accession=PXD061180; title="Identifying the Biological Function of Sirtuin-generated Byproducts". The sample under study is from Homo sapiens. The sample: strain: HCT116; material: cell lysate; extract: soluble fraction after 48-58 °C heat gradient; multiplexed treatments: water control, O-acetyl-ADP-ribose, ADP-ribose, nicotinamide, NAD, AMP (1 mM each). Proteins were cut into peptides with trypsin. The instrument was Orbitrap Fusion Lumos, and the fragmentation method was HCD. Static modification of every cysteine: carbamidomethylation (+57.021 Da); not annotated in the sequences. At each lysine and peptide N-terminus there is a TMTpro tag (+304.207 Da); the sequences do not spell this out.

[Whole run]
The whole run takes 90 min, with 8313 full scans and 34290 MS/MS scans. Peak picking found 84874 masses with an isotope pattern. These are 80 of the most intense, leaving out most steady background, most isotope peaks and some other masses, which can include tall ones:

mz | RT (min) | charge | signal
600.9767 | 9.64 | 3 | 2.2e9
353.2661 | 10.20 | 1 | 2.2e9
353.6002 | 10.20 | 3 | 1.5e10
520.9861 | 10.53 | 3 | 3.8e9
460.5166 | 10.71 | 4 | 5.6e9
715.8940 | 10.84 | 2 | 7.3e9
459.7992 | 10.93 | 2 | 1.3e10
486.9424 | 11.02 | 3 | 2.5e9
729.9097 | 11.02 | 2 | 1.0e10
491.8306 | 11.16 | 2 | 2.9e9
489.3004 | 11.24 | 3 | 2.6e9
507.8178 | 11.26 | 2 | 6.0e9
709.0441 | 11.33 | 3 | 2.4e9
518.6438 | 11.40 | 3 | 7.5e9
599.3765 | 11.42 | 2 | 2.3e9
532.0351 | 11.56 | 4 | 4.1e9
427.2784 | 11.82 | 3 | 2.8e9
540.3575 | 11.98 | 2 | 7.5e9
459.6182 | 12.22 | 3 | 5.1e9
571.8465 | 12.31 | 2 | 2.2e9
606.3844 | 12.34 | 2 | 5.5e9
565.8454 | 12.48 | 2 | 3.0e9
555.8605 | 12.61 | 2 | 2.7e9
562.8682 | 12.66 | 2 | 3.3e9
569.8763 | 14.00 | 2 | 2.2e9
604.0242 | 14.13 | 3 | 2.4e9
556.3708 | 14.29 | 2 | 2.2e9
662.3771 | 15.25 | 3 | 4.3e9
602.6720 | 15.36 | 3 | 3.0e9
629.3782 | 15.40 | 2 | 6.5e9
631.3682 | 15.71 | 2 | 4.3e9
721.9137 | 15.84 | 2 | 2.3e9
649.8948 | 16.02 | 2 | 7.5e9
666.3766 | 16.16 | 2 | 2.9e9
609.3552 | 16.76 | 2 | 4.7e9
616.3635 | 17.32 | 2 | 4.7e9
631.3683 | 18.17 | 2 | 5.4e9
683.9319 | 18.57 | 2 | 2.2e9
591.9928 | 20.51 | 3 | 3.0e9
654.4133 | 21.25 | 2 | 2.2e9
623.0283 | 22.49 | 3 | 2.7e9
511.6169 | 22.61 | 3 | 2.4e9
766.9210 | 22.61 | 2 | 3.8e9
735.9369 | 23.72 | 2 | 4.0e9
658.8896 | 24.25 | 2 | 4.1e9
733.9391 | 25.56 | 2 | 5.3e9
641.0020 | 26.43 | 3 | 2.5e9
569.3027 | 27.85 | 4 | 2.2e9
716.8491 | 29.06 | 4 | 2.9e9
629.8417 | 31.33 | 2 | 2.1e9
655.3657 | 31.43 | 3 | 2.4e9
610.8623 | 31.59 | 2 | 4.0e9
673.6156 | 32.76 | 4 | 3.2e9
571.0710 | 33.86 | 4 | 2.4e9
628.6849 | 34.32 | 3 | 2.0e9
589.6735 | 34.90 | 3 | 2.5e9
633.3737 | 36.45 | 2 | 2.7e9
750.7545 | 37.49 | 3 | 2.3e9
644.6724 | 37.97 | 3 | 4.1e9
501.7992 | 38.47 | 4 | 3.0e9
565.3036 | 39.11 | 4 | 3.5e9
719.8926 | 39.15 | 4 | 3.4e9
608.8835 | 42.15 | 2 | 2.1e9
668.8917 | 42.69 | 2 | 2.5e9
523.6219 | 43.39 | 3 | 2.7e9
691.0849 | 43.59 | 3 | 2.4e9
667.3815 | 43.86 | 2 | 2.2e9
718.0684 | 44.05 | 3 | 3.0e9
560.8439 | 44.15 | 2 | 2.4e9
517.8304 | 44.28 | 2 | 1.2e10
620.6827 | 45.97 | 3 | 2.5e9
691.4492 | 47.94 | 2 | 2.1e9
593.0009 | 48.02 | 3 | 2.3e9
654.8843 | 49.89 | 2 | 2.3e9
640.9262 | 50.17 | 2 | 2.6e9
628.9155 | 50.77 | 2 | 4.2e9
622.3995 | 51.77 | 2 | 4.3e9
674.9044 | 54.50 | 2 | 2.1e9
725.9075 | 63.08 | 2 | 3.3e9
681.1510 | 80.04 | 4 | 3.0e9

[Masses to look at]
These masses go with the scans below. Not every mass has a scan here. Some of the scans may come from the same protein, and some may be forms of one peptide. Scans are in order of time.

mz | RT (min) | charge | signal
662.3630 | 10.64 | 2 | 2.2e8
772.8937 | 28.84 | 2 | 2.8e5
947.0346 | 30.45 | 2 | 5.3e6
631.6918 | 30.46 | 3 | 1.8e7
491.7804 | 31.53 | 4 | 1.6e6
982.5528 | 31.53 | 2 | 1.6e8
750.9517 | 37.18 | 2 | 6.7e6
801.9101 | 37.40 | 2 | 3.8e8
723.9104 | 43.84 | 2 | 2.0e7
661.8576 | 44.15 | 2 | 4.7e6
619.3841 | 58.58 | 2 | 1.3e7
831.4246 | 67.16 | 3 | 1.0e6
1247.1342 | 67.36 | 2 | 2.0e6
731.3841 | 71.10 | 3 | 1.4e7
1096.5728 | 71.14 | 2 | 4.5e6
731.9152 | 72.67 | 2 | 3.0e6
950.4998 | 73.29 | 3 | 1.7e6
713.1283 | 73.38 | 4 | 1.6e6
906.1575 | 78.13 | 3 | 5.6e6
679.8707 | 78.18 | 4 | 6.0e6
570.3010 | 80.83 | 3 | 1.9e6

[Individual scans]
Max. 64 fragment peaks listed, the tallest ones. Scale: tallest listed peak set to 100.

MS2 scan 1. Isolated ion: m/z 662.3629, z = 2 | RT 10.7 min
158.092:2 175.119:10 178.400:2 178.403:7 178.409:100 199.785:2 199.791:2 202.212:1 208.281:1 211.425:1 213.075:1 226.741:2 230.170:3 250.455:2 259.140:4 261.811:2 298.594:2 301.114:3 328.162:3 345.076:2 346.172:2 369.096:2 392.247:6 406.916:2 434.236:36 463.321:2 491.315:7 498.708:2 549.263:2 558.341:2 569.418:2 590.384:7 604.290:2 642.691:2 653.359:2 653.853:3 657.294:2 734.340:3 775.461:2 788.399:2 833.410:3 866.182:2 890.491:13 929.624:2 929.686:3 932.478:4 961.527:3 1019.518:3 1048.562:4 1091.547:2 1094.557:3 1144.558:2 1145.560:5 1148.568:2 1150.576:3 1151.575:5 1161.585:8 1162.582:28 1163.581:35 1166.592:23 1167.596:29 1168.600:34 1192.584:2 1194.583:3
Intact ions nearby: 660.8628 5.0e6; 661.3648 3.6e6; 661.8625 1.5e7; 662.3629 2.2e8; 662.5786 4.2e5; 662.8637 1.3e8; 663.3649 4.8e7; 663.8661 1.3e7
Peak labels:
175.12: y_1 +R
434.24: y_4 +AST
549.26: y_5 +D
734.34: y_7 +AN
833.41: y_8 +V
932.48: y_9 +V
392.25: b_1 +S
491.32: b_2 +V
590.38: b_3 +V
775.46: b_5 +AN
890.49: b_6 +D
961.53: b_7 +A
1048.56: b_8 +S
158.09: y_1-NH3
259.14: y_2-NH3
346.17: y_3-NH3
463.32: a_2
653.36: p-H2O++
653.85: p-NH3++
301.11: internal AND
First choice: SVVANDASTR
Assignment confidence: 0.99
Not ruled out: none found

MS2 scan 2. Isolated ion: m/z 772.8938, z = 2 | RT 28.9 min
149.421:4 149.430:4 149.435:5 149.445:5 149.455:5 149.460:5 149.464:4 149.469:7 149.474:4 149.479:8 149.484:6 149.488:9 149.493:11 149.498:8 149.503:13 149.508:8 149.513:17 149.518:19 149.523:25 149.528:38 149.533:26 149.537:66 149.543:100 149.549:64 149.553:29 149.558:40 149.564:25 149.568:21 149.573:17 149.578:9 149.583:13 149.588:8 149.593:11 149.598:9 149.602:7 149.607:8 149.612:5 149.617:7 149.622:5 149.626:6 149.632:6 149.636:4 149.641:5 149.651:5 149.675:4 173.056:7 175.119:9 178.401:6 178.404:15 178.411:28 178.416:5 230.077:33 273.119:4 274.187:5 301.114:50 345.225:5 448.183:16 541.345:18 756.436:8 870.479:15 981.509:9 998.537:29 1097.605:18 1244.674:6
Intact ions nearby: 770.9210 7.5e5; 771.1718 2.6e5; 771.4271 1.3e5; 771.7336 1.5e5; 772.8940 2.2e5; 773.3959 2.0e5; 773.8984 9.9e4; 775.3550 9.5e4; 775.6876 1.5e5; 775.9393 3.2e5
Peak labels: nothing assigned
First choice: no confident match

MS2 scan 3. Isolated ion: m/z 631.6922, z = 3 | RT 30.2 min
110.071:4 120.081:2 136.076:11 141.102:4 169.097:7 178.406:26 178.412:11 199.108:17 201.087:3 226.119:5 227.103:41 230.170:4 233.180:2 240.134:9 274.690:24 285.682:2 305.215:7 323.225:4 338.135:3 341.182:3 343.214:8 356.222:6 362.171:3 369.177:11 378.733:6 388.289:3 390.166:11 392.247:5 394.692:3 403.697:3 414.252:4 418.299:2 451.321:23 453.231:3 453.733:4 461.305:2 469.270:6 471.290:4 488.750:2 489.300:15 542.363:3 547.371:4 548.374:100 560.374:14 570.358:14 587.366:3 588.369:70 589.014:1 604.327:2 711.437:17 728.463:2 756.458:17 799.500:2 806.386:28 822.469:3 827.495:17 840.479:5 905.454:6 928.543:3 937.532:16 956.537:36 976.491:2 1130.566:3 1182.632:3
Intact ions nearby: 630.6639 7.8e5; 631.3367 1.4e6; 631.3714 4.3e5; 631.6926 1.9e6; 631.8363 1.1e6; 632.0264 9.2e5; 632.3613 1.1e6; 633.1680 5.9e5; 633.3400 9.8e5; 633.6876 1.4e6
Peak labels:
451.32: y_1 +K
548.37: y_2 +P
274.69: y_2++
711.44: y_3 +Y
356.22: y_3++
840.48: y_4 +E
937.53: y_5 +P
469.27: y_5++
489.30: b_2 +PS
588.37: b_3 +V
756.46: b_5 +PA
827.50: b_6 +A
956.54: b_7 +E
1182.63: b_9 +PE
822.47: y_4-H2O
471.29: b_2-H2O
570.36: b_3-H2O
461.31: a_2
560.37: a_3
728.46: a_5
799.50: a_6
928.54: a_7
141.10: internal PA-CO
169.10: internal PA
199.11: internal EP-CO
201.09: internal AE
227.10: internal EP
240.13: internal PAA
369.18: internal PAAE
390.17: internal PEY
136.08: immonium Y
305.22: tag ion
First choice: PSVPAAEPEYPK
Assignment confidence: 0.99
Not ruled out: none found

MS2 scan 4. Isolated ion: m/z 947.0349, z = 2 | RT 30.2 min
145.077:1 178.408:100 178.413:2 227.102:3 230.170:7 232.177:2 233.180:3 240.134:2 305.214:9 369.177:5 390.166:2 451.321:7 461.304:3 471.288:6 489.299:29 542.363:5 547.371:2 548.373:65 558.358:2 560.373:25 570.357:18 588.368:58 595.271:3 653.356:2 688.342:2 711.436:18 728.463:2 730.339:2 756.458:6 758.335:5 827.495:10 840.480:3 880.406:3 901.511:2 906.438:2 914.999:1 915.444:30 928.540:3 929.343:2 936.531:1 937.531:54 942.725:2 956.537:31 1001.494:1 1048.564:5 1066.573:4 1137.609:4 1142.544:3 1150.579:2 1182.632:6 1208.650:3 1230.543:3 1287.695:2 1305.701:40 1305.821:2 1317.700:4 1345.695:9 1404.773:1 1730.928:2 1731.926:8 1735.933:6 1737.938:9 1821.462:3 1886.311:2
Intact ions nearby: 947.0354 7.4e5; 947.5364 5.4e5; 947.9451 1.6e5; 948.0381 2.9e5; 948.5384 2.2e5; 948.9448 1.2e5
The same neutral mass as scan 3, at another charge and at about the same time. Recurring here: that scan's b_6, b_7, b_9, y_1, y_2, y_3, y_4 and y_5.
Peak labels:
451.32: y_1 +K
548.37: y_2 +P
711.44: y_3 +Y
840.48: y_4 +E
937.53: y_5 +P
1066.57: y_6 +E
1137.61: y_7 +A
1208.65: y_8 +A
1305.70: y_9 +P
653.36: y_9++
1404.77: y_10 +V
489.30: b_2 +PS
588.37: b_3 +V
756.46: b_5 +PA
827.50: b_6 +A
956.54: b_7 +E
1182.63: b_9 +PE
1345.70: b_10 +Y
1048.56: y_6-H2O
1287.70: y_9-H2O
471.29: b_2-H2O
570.36: b_3-H2O
461.30: a_2
560.37: a_3
728.46: a_5
928.54: a_7
1317.70: a_10
227.10: internal EP
240.13: internal PAA
369.18: internal PAAE
390.17: internal PEY
595.27: internal PAAEPE
305.21: tag ion
First choice: PSVPAAEPEYPK
Assignment confidence: 0.99
Not ruled out: none found

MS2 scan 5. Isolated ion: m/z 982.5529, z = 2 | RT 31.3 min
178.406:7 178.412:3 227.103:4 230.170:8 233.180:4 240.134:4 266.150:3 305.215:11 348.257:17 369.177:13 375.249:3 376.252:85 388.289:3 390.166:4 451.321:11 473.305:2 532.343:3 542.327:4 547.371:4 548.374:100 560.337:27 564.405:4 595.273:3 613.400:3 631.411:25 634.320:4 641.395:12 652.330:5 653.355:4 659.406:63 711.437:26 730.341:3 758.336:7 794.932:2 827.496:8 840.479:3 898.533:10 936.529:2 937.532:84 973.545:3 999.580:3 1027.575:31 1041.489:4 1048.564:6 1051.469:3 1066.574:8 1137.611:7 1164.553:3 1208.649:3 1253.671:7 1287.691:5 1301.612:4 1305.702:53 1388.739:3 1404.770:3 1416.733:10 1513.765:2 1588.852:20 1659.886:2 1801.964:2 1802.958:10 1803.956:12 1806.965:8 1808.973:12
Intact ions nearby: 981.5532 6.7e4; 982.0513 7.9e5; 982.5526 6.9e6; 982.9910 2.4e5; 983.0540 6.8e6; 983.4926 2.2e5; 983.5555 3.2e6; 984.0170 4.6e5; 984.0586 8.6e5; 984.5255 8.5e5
Relative to scan 4, this peptide measures about 71.04 Da heavier. Shared peaks include scan 4's y_4, y_5, y_6, y_7, y_8, y_9, y_9++ and y_10. Shifted by that mass: that scan's b_2 to 560.34 (b_3 here), b_3 to 659.41 (b_4 here), b_5 to 827.50 (b_6 here), b_6 to 898.53 (b_7 here), b_7 to 1027.58 (b_8 here).
Peak labels:
451.32: y_1 +K
548.37: y_2 +P
711.44: y_3 +Y
840.48: y_4 +E
937.53: y_5 +P
1066.57: y_6 +E
1137.61: y_7 +A
1208.65: y_8 +A
1305.70: y_9 +P
653.36: y_9++
1404.77: y_10 +V
1588.85: y_12 +PS
794.93: y_12++
376.25: b_1 +A
473.31: b_2 +P
560.34: b_3 +S
659.41: b_4 +V
827.50: b_6 +PA
898.53: b_7 +A
1027.58: b_8 +E
1253.67: b_10 +PE
1416.73: b_11 +Y
1048.56: y_6-H2O
1287.69: y_9-H2O
542.33: b_3-H2O
641.40: b_4-H2O
348.26: a_1
532.34: a_3
631.41: a_4
999.58: a_8
1388.74: a_11
973.55: p-H2O++
227.10: internal EP
240.13: internal PAA
369.18: internal PAAE
390.17: internal PEY
595.27: internal PAAEPE
305.22: tag ion
First choice: APSVPAAEPEYPK
Assignment confidence: 0.99
Not ruled out: none found

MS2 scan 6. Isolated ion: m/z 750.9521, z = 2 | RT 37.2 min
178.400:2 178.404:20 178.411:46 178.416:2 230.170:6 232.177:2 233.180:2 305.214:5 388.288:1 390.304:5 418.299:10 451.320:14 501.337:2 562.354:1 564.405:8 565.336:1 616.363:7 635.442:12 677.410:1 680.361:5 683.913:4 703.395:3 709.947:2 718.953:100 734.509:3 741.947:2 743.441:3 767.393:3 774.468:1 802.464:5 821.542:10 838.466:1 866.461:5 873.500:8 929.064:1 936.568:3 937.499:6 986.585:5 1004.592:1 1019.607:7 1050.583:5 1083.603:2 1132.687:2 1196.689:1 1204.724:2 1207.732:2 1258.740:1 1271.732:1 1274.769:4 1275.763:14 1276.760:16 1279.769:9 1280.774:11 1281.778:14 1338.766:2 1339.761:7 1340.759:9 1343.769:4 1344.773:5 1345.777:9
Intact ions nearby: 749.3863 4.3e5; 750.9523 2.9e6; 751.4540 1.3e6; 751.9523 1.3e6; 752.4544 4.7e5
Peak labels:
451.32: y_1 +K
564.41: y_2 +L
635.44: y_3 +A
734.51: y_4 +V
821.54: y_5 +S
936.57: y_6 +D
1083.60: y_7 +M(+15.99)
418.30: b_1 +L
565.34: b_2 +M(+15.99)
680.36: b_3 +D
767.39: b_4 +S
866.46: b_5 +V
937.50: b_6 +A
1050.58: b_7 +L
1019.61: y_7-CH4SO
501.34: b_2-CH4SO
616.36: b_3-CH4SO
703.40: b_4-CH4SO
802.46: b_5-CH4SO
873.50: b_6-CH4SO
986.59: b_7-CH4SO
390.30: a_1
838.47: a_5
718.95: p-CH4SO++
741.95: p-H2O++
305.21: tag ion
First choice: LM(+15.99)DSVALK
Assignment confidence: 0.99
Not ruled out: none found

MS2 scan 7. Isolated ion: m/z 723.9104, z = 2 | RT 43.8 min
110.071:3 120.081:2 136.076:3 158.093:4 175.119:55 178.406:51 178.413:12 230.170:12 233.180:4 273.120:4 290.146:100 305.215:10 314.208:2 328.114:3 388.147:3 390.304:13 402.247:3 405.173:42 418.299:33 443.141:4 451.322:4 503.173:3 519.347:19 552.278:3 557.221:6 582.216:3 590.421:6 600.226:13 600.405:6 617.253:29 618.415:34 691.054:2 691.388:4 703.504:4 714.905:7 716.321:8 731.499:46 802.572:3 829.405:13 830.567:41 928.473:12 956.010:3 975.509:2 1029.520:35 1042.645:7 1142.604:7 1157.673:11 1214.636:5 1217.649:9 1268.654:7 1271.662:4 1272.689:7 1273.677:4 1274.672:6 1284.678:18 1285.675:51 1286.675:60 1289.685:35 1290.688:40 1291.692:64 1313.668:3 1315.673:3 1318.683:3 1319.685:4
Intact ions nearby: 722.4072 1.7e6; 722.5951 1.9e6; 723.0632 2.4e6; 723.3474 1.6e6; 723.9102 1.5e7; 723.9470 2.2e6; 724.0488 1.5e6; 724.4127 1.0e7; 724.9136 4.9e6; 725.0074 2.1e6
Peak labels:
175.12: y_1 +R
290.15: y_2 +D
405.17: y_3 +D
617.25: y_5 +PD
716.32: y_6 +V
829.41: y_7 +I
928.47: y_8 +V
1029.52: y_9 +T
418.30: b_1 +L
519.35: b_2 +T
618.42: b_3 +V
731.50: b_4 +I
830.57: b_5 +V
1042.65: b_7 +PD
1157.67: b_8 +D
158.09: y_1-NH3
273.12: y_2-NH3
388.15: y_3-NH3
503.17: y_4-NH3
600.23: y_5-NH3
600.41: b_3-H2O
390.30: a_1
590.42: a_3
703.50: a_4
802.57: a_5
714.91: p-H2O++
314.21: internal TVI
328.11: internal PDD
443.14: internal PDDD
305.22: tag ion
First choice: LTVIVPDDDR
Assignment confidence: 0.99
Not ruled out: none found

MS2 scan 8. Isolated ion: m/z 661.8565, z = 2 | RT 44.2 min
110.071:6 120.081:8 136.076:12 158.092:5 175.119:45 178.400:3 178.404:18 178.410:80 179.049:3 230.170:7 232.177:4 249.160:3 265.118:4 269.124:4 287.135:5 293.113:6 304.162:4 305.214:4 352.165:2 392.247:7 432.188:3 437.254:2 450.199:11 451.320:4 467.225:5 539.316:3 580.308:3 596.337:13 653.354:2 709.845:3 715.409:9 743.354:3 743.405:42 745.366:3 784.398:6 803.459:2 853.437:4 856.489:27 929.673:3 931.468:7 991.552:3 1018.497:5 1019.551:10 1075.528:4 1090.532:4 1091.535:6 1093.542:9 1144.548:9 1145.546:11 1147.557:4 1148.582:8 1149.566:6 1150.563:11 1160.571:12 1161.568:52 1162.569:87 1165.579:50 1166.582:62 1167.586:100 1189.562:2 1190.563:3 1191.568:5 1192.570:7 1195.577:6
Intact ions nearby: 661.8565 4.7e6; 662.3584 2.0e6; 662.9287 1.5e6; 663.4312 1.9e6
Peak labels:
175.12: y_1 +R
304.16: y_2 +E
467.23: y_3 +Y
580.31: y_4 +I
784.40: y_6 +GF
931.47: y_7 +F
392.25: b_1 +S
539.32: b_2 +F
596.34: b_3 +G
743.41: b_4 +F
856.49: b_5 +I
1019.55: b_6 +Y
158.09: y_1-NH3
287.14: y_2-NH3
450.20: y_3-NH3
715.41: a_4
991.55: a_6
352.17: internal FGF
120.08: immonium F
136.08: immonium Y
305.21: tag ion
First choice: SFGFIYER
Assignment confidence: 0.99
Not ruled out: none found

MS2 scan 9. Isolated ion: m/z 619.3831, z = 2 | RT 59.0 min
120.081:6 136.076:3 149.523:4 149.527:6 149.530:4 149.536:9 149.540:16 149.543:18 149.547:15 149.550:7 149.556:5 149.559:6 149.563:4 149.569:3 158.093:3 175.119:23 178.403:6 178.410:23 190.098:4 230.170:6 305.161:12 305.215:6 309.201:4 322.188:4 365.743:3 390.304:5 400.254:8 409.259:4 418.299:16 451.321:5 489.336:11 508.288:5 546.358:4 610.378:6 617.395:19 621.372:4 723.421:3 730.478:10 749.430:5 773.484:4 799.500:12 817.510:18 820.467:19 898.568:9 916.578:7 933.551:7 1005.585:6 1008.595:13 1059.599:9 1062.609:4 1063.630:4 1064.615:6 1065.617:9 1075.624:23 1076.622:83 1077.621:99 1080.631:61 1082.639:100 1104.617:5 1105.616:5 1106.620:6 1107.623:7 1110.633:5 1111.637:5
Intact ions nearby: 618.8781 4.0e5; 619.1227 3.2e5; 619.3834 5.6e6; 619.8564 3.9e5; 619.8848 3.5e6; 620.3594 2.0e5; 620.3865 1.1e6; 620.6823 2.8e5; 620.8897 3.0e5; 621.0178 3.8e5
Peak labels:
175.12: y_1 +R
322.19: y_2 +F
508.29: y_4 +SV
621.37: y_5 +L
749.43: y_6 +Q
820.47: y_7 +A
418.30: b_1 +L
489.34: b_2 +A
617.40: b_3 +Q
730.48: b_4 +L
817.51: b_5 +S
916.58: b_6 +V
158.09: y_1-NH3
305.16: y_2-NH3
799.50: b_5-H2O
898.57: b_6-H2O
390.30: a_1
610.38: p-H2O++
120.08: immonium F
305.22: tag ion
First choice: LAQLSVFR
Assignment confidence: 0.99
Not ruled out: none found

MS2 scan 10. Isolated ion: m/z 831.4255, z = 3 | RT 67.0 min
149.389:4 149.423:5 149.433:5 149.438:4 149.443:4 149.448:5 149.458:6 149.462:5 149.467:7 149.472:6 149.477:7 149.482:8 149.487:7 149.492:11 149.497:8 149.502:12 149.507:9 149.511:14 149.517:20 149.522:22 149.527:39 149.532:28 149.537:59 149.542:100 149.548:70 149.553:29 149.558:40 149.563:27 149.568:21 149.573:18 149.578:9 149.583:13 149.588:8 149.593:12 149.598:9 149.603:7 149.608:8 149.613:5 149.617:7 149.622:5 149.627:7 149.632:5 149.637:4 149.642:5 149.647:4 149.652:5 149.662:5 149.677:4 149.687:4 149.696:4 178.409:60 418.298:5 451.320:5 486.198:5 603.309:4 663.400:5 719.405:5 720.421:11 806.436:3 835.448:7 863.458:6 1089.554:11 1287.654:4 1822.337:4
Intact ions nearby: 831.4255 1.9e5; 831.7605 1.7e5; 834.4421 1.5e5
Peak labels:
451.32: y_1 +K
663.40: y_3 +PD
720.42: y_4 +G
835.45: y_5 +D
603.31: y_8++ +PSW
418.30: b_1 +L
719.41: b_3 +WD
806.44: b_4 +S
863.46: b_5 +G
1089.55: b_7 +PE
1287.65: b_9 +PT
First choice: LWDSGPEPTPSWDGPDK
Assignment confidence: 0.90
Not ruled out: none found

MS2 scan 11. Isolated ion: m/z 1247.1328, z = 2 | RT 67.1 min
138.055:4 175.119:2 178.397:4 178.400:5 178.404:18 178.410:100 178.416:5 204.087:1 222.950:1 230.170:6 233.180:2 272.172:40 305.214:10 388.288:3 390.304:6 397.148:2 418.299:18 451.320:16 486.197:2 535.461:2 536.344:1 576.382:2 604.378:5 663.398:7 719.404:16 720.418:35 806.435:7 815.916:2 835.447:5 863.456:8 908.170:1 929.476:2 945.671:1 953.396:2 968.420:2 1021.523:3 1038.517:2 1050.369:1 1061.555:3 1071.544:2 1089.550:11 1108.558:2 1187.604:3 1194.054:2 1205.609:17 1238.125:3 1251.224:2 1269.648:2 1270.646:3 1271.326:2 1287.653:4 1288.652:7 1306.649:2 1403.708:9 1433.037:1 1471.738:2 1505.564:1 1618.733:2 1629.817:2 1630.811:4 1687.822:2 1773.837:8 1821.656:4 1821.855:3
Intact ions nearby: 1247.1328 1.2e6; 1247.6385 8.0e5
Peak labels:
451.32: y_1 +K
663.40: y_3 +PD
720.42: y_4 +G
835.45: y_5 +D
1021.52: y_6 +W
1108.56: y_7 +S
1205.61: y_8 +P
1306.65: y_9 +T
1403.71: y_10 +P
1629.82: y_12 +PE
418.30: b_1 +L
604.38: b_2 +W
719.40: b_3 +D
806.44: b_4 +S
863.46: b_5 +G
1089.55: b_7 +PE
1287.65: b_9 +PT
1471.74: b_11 +PS
1187.60: y_8-H2O
1288.65: y_9-H2O
1071.54: b_7-H2O
1269.65: b_9-H2O
390.30: a_1
576.38: a_2
1061.56: a_7
1238.13: p-NH3++
486.20: internal PSWD
305.21: tag ion
1270.65: b_9-H2O 13C
1630.81: y_12 13C
First choice: LWDSGPEPTPSWDGPDK as its M+1 isotope
Assignment confidence: 0.99
Not ruled out: none found

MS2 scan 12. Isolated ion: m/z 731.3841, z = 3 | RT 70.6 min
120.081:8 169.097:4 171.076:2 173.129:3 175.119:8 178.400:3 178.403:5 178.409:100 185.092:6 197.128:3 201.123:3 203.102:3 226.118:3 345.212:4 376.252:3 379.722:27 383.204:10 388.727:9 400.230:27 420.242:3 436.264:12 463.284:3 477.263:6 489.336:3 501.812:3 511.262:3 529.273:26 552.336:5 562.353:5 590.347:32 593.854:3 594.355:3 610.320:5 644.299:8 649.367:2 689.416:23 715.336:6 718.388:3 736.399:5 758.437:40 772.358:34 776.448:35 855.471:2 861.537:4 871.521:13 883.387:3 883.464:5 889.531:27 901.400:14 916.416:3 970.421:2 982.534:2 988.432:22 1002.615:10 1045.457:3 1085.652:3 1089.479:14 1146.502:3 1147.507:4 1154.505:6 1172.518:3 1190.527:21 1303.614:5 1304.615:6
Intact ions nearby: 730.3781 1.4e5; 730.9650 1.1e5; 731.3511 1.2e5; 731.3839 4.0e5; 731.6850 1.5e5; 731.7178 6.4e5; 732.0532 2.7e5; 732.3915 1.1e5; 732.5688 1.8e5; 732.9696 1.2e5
Peak labels:
175.12: y_1 +R
400.23: y_3 +PQ
529.27: y_4 +E
644.30: y_5 +D
715.34: y_6 +A
772.36: y_7 +G
901.40: y_8 +E
988.43: y_9 +S
1089.48: y_10 +T
1190.53: y_11 +T
1303.61: y_12 +L
420.24: b_1 +D
477.26: b_2 +G
590.35: b_3 +L
689.42: b_4 +V
776.45: b_5 +S
889.53: b_6 +L
1002.62: b_7 +L
383.20: y_3-NH3
511.26: y_4-H2O
883.39: y_8-H2O
970.42: y_9-H2O
1172.52: y_11-H2O
758.44: b_5-H2O
871.52: b_6-H2O
1085.65: b_8-H2O
562.35: a_3
861.54: a_6
173.13: internal SL-CO
185.09: internal TT-H2O
201.12: internal SL
203.10: internal TT
226.12: internal PQ
1304.62: y_12 13C
First choice: DGLVSLLTTSEGADEPQR
Assignment confidence: 0.99
Not ruled out: none found

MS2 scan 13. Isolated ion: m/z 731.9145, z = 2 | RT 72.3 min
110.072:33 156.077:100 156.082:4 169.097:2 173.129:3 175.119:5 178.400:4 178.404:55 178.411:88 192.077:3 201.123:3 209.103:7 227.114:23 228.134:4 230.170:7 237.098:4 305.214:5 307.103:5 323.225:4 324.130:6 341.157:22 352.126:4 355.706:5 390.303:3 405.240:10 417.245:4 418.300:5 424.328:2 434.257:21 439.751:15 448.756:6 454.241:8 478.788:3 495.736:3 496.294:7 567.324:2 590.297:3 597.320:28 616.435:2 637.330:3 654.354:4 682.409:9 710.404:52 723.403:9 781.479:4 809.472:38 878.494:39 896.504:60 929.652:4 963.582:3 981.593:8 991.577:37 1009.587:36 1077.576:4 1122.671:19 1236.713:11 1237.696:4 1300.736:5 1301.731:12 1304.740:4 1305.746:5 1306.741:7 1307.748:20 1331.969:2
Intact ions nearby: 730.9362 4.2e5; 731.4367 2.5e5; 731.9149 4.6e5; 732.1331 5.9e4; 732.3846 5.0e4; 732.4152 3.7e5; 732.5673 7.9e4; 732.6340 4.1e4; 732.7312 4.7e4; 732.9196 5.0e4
Peak labels:
156.08: y_1 +H
227.11: y_2 +A
341.16: y_3 +N
454.24: y_4 +I
567.32: y_5 +L
654.35: y_6 +S
434.26: b_1 +E
597.32: b_2 +Y
710.40: b_3 +L
809.47: b_4 +V
896.50: b_5 +S
1009.59: b_6 +L
1122.67: b_7 +I
1236.71: b_8 +N
1307.75: b_9 +A
209.10: y_2-H2O
324.13: y_3-NH3
637.33: y_6-NH3
878.49: b_5-H2O
991.58: b_6-H2O
682.41: a_3
781.48: a_4
981.59: a_6
723.40: p-NH3++
173.13: internal SL-CO
201.12: internal SL
228.13: internal IN
110.07: immonium H
305.21: tag ion
First choice: EYLVSLINAH
Assignment confidence: 0.99
Not ruled out: none found

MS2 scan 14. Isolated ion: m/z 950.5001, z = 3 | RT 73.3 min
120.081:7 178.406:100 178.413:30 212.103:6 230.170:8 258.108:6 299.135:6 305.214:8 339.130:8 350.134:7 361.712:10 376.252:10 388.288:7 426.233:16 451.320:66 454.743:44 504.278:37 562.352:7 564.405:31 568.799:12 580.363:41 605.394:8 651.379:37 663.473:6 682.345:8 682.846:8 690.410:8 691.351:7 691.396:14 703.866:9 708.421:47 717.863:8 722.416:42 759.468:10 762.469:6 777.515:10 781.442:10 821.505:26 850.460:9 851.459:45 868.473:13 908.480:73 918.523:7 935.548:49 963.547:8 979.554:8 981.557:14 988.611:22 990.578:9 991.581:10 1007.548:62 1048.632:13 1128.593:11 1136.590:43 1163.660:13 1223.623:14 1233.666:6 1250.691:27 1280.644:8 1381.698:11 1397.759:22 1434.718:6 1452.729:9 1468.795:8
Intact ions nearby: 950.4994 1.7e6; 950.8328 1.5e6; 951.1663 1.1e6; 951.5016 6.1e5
Peak labels:
451.32: y_1 +K
580.36: y_2 +E
708.42: y_3 +Q
821.51: y_4 +L
935.55: y_5 +N
1048.63: y_6 +I
1163.66: y_7 +D
1250.69: y_8 +S
1397.76: y_9 +F
1468.80: y_10 +A
376.25: b_1 +A
651.38: b_4 +GFA
722.42: b_5 +A
851.46: b_6 +E
908.48: b_7 +G
1007.55: b_8 +V
1136.59: b_9 +E
1223.62: b_10 +S
1280.64: b_11 +G
1381.70: b_12 +T
1452.73: b_13 +A
562.35: y_2-H2O
690.41: y_3-H2O
691.40: y_3-NH3
918.52: y_5-NH3
1233.67: y_8-NH3
1434.72: b_13-H2O
979.55: a_8
258.11: internal QE
350.13: internal FSD
120.08: immonium F
305.21: tag ion
First choice: AGFAAEGVESGTAFSDINLQEK
Assignment confidence: 0.99
Not ruled out: none found

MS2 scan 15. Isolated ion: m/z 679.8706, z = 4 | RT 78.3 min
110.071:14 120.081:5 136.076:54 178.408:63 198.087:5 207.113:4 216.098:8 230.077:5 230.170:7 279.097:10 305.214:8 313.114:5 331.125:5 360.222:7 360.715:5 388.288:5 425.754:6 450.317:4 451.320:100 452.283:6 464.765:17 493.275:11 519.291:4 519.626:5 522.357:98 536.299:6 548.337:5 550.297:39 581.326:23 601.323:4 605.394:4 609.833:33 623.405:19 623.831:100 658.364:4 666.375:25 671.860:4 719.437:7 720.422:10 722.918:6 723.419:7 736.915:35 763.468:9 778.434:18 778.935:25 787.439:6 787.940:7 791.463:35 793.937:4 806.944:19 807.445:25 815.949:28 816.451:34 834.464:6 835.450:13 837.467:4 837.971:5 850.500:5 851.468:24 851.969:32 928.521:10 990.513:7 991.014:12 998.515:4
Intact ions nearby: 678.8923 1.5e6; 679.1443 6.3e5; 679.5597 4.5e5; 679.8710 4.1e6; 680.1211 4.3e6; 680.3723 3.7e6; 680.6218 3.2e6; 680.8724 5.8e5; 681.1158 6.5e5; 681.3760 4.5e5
Peak labels:
451.32: y_1 +K
522.36: y_2 +A
623.41: y_3 +T
452.28: b_1 +F
581.33: b_2 +E
791.46: b_4 +PI
928.52: b_5 +H
464.77: b_5++
493.28: b_6++ +G
550.30: b_7++ +N
623.83: b_8++ +F
736.92: b_10++ +LL
787.44: b_11++ +T
815.95: b_12++ +G
851.47: b_13++ +A
990.51: b_15++ +YD
605.39: y_3-H2O
719.44: y_4-H2O
720.42: y_4-NH3
360.22: y_4-H2O++
360.72: y_4-NH3++
834.46: y_5-H2O
835.45: y_5-NH3
998.52: y_6-NH3
671.86: b_9-NH3++
778.43: b_11-H2O++
806.94: b_12-H2O++
763.47: a_4
198.09: internal NT-H2O
216.10: internal NT
230.08: internal DN
279.10: internal YD
313.11: internal DNT-H2O
331.13: internal DNT
110.07: immonium H
120.08: immonium F
136.08: immonium Y
305.21: tag ion
778.94: b_11-H2O++ 13C
787.94: b_11++ 13C
807.45: b_12-H2O++ 13C
816.45: b_12++ 13C
851.97: b_13++ 13C
991.01: b_15++ 13C
First choice: FEPIHGNFLLTGAYDNTAK
Assignment confidence: 0.99
Not ruled out: none found

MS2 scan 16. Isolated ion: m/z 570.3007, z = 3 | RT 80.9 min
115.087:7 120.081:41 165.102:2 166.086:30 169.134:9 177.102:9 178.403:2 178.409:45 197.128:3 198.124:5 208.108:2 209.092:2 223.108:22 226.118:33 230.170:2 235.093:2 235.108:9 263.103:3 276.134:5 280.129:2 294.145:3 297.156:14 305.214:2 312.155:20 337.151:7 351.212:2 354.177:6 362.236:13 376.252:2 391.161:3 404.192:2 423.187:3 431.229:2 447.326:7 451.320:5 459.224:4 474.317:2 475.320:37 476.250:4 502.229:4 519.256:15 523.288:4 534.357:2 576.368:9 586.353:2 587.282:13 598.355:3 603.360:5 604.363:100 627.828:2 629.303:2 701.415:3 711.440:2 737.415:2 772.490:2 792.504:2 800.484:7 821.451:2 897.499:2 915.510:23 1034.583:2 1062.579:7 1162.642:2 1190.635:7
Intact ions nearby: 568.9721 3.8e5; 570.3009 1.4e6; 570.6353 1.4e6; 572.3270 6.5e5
Peak labels:
166.09: y_1 +F
223.11: y_2 +G
294.15: y_3 +A
519.26: y_5 +PQ
362.24: b_1 +G
475.32: b_2 +L
604.36: b_3 +E
701.42: b_4 +P
800.48: b_5 +V
915.51: b_6 +D
1062.58: b_7 +F
1190.64: b_8 +Q
276.13: y_3-H2O
404.19: y_4-H2O
502.23: y_5-NH3
586.35: b_3-H2O
897.50: b_6-H2O
447.33: a_2
576.37: a_3
772.49: a_5
1034.58: a_7
1162.64: a_8
169.13: internal PV-CO
197.13: internal PV
198.12: internal QP-CO
226.12: internal QP
235.11: internal DF-CO
263.10: internal DF
297.16: internal PQA
312.16: internal PVD
354.18: internal QPQ
391.16: internal DFQ
459.22: internal PVDF
587.28: internal PVDFQ
120.08: immonium F
305.21: tag ion
First choice: GLEPVDFQPQAGF
Assignment confidence: 0.99
Not ruled out: none found

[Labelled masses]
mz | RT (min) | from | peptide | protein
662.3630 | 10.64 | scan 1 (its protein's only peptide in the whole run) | SVVANDASTR | TRMT1 (rests on one peptide)
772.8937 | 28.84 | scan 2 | unknown | -
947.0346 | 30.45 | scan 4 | PSVPAAEPEYPK | AK2
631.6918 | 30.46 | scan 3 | PSVPAAEPEYPK | AK2
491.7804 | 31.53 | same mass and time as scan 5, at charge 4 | APSVPAAEPEYPK | AK2
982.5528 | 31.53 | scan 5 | APSVPAAEPEYPK | AK2
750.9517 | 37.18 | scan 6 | LM(+15.99)DSVALK | CZIB
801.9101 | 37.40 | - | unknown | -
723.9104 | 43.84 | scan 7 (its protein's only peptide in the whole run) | LTVIVPDDDR | TMEM248 (rests on one peptide)
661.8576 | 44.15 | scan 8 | SFGFIYER | RNF31
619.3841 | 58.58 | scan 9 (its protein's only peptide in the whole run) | LAQLSVFR | SERPINE2 (rests on one peptide)
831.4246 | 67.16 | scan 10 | LWDSGPEPTPSWDGPDK | RNF31
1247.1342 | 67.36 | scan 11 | LWDSGPEPTPSWDGPDK as its M+1 isotope | RNF31
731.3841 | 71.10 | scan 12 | DGLVSLLTTSEGADEPQR | GALK1
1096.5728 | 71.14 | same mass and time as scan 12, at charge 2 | DGLVSLLTTSEGADEPQR | GALK1
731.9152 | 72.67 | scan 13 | EYLVSLINAH | RNF31
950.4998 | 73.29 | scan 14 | AGFAAEGVESGTAFSDINLQEK | CZIB
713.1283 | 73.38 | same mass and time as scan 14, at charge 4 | AGFAAEGVESGTAFSDINLQEK | CZIB
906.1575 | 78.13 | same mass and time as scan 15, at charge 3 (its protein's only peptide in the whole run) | FEPIHGNFLLTGAYDNTAK | PRPF4 (rests on one peptide)
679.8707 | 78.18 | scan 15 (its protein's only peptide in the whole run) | FEPIHGNFLLTGAYDNTAK | PRPF4 (rests on one peptide)
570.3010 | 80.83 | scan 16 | GLEPVDFQPQAGF | CZIB

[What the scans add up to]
- Scans 3, 4 and 5: 2 peptides of Adenylate kinase 2, mitochondrial (AK2, P54819). These scans cover residues 2-14 of its 239 residues.
- Scans 6, 14 and 16: 3 peptides of CXXC motif containing zinc binding protein (CZIB, Q9NWV4). These scans cover residues 48-55 and 104-135 of its 160 residues.
- Scans 8, 10, 11 and 13: 3 peptides of E3 ubiquitin-protein ligase RNF31 (RNF31, Q96EP0). These scans cover residues 624-640, 803-810 and 1004-1013 of its 1072 residues.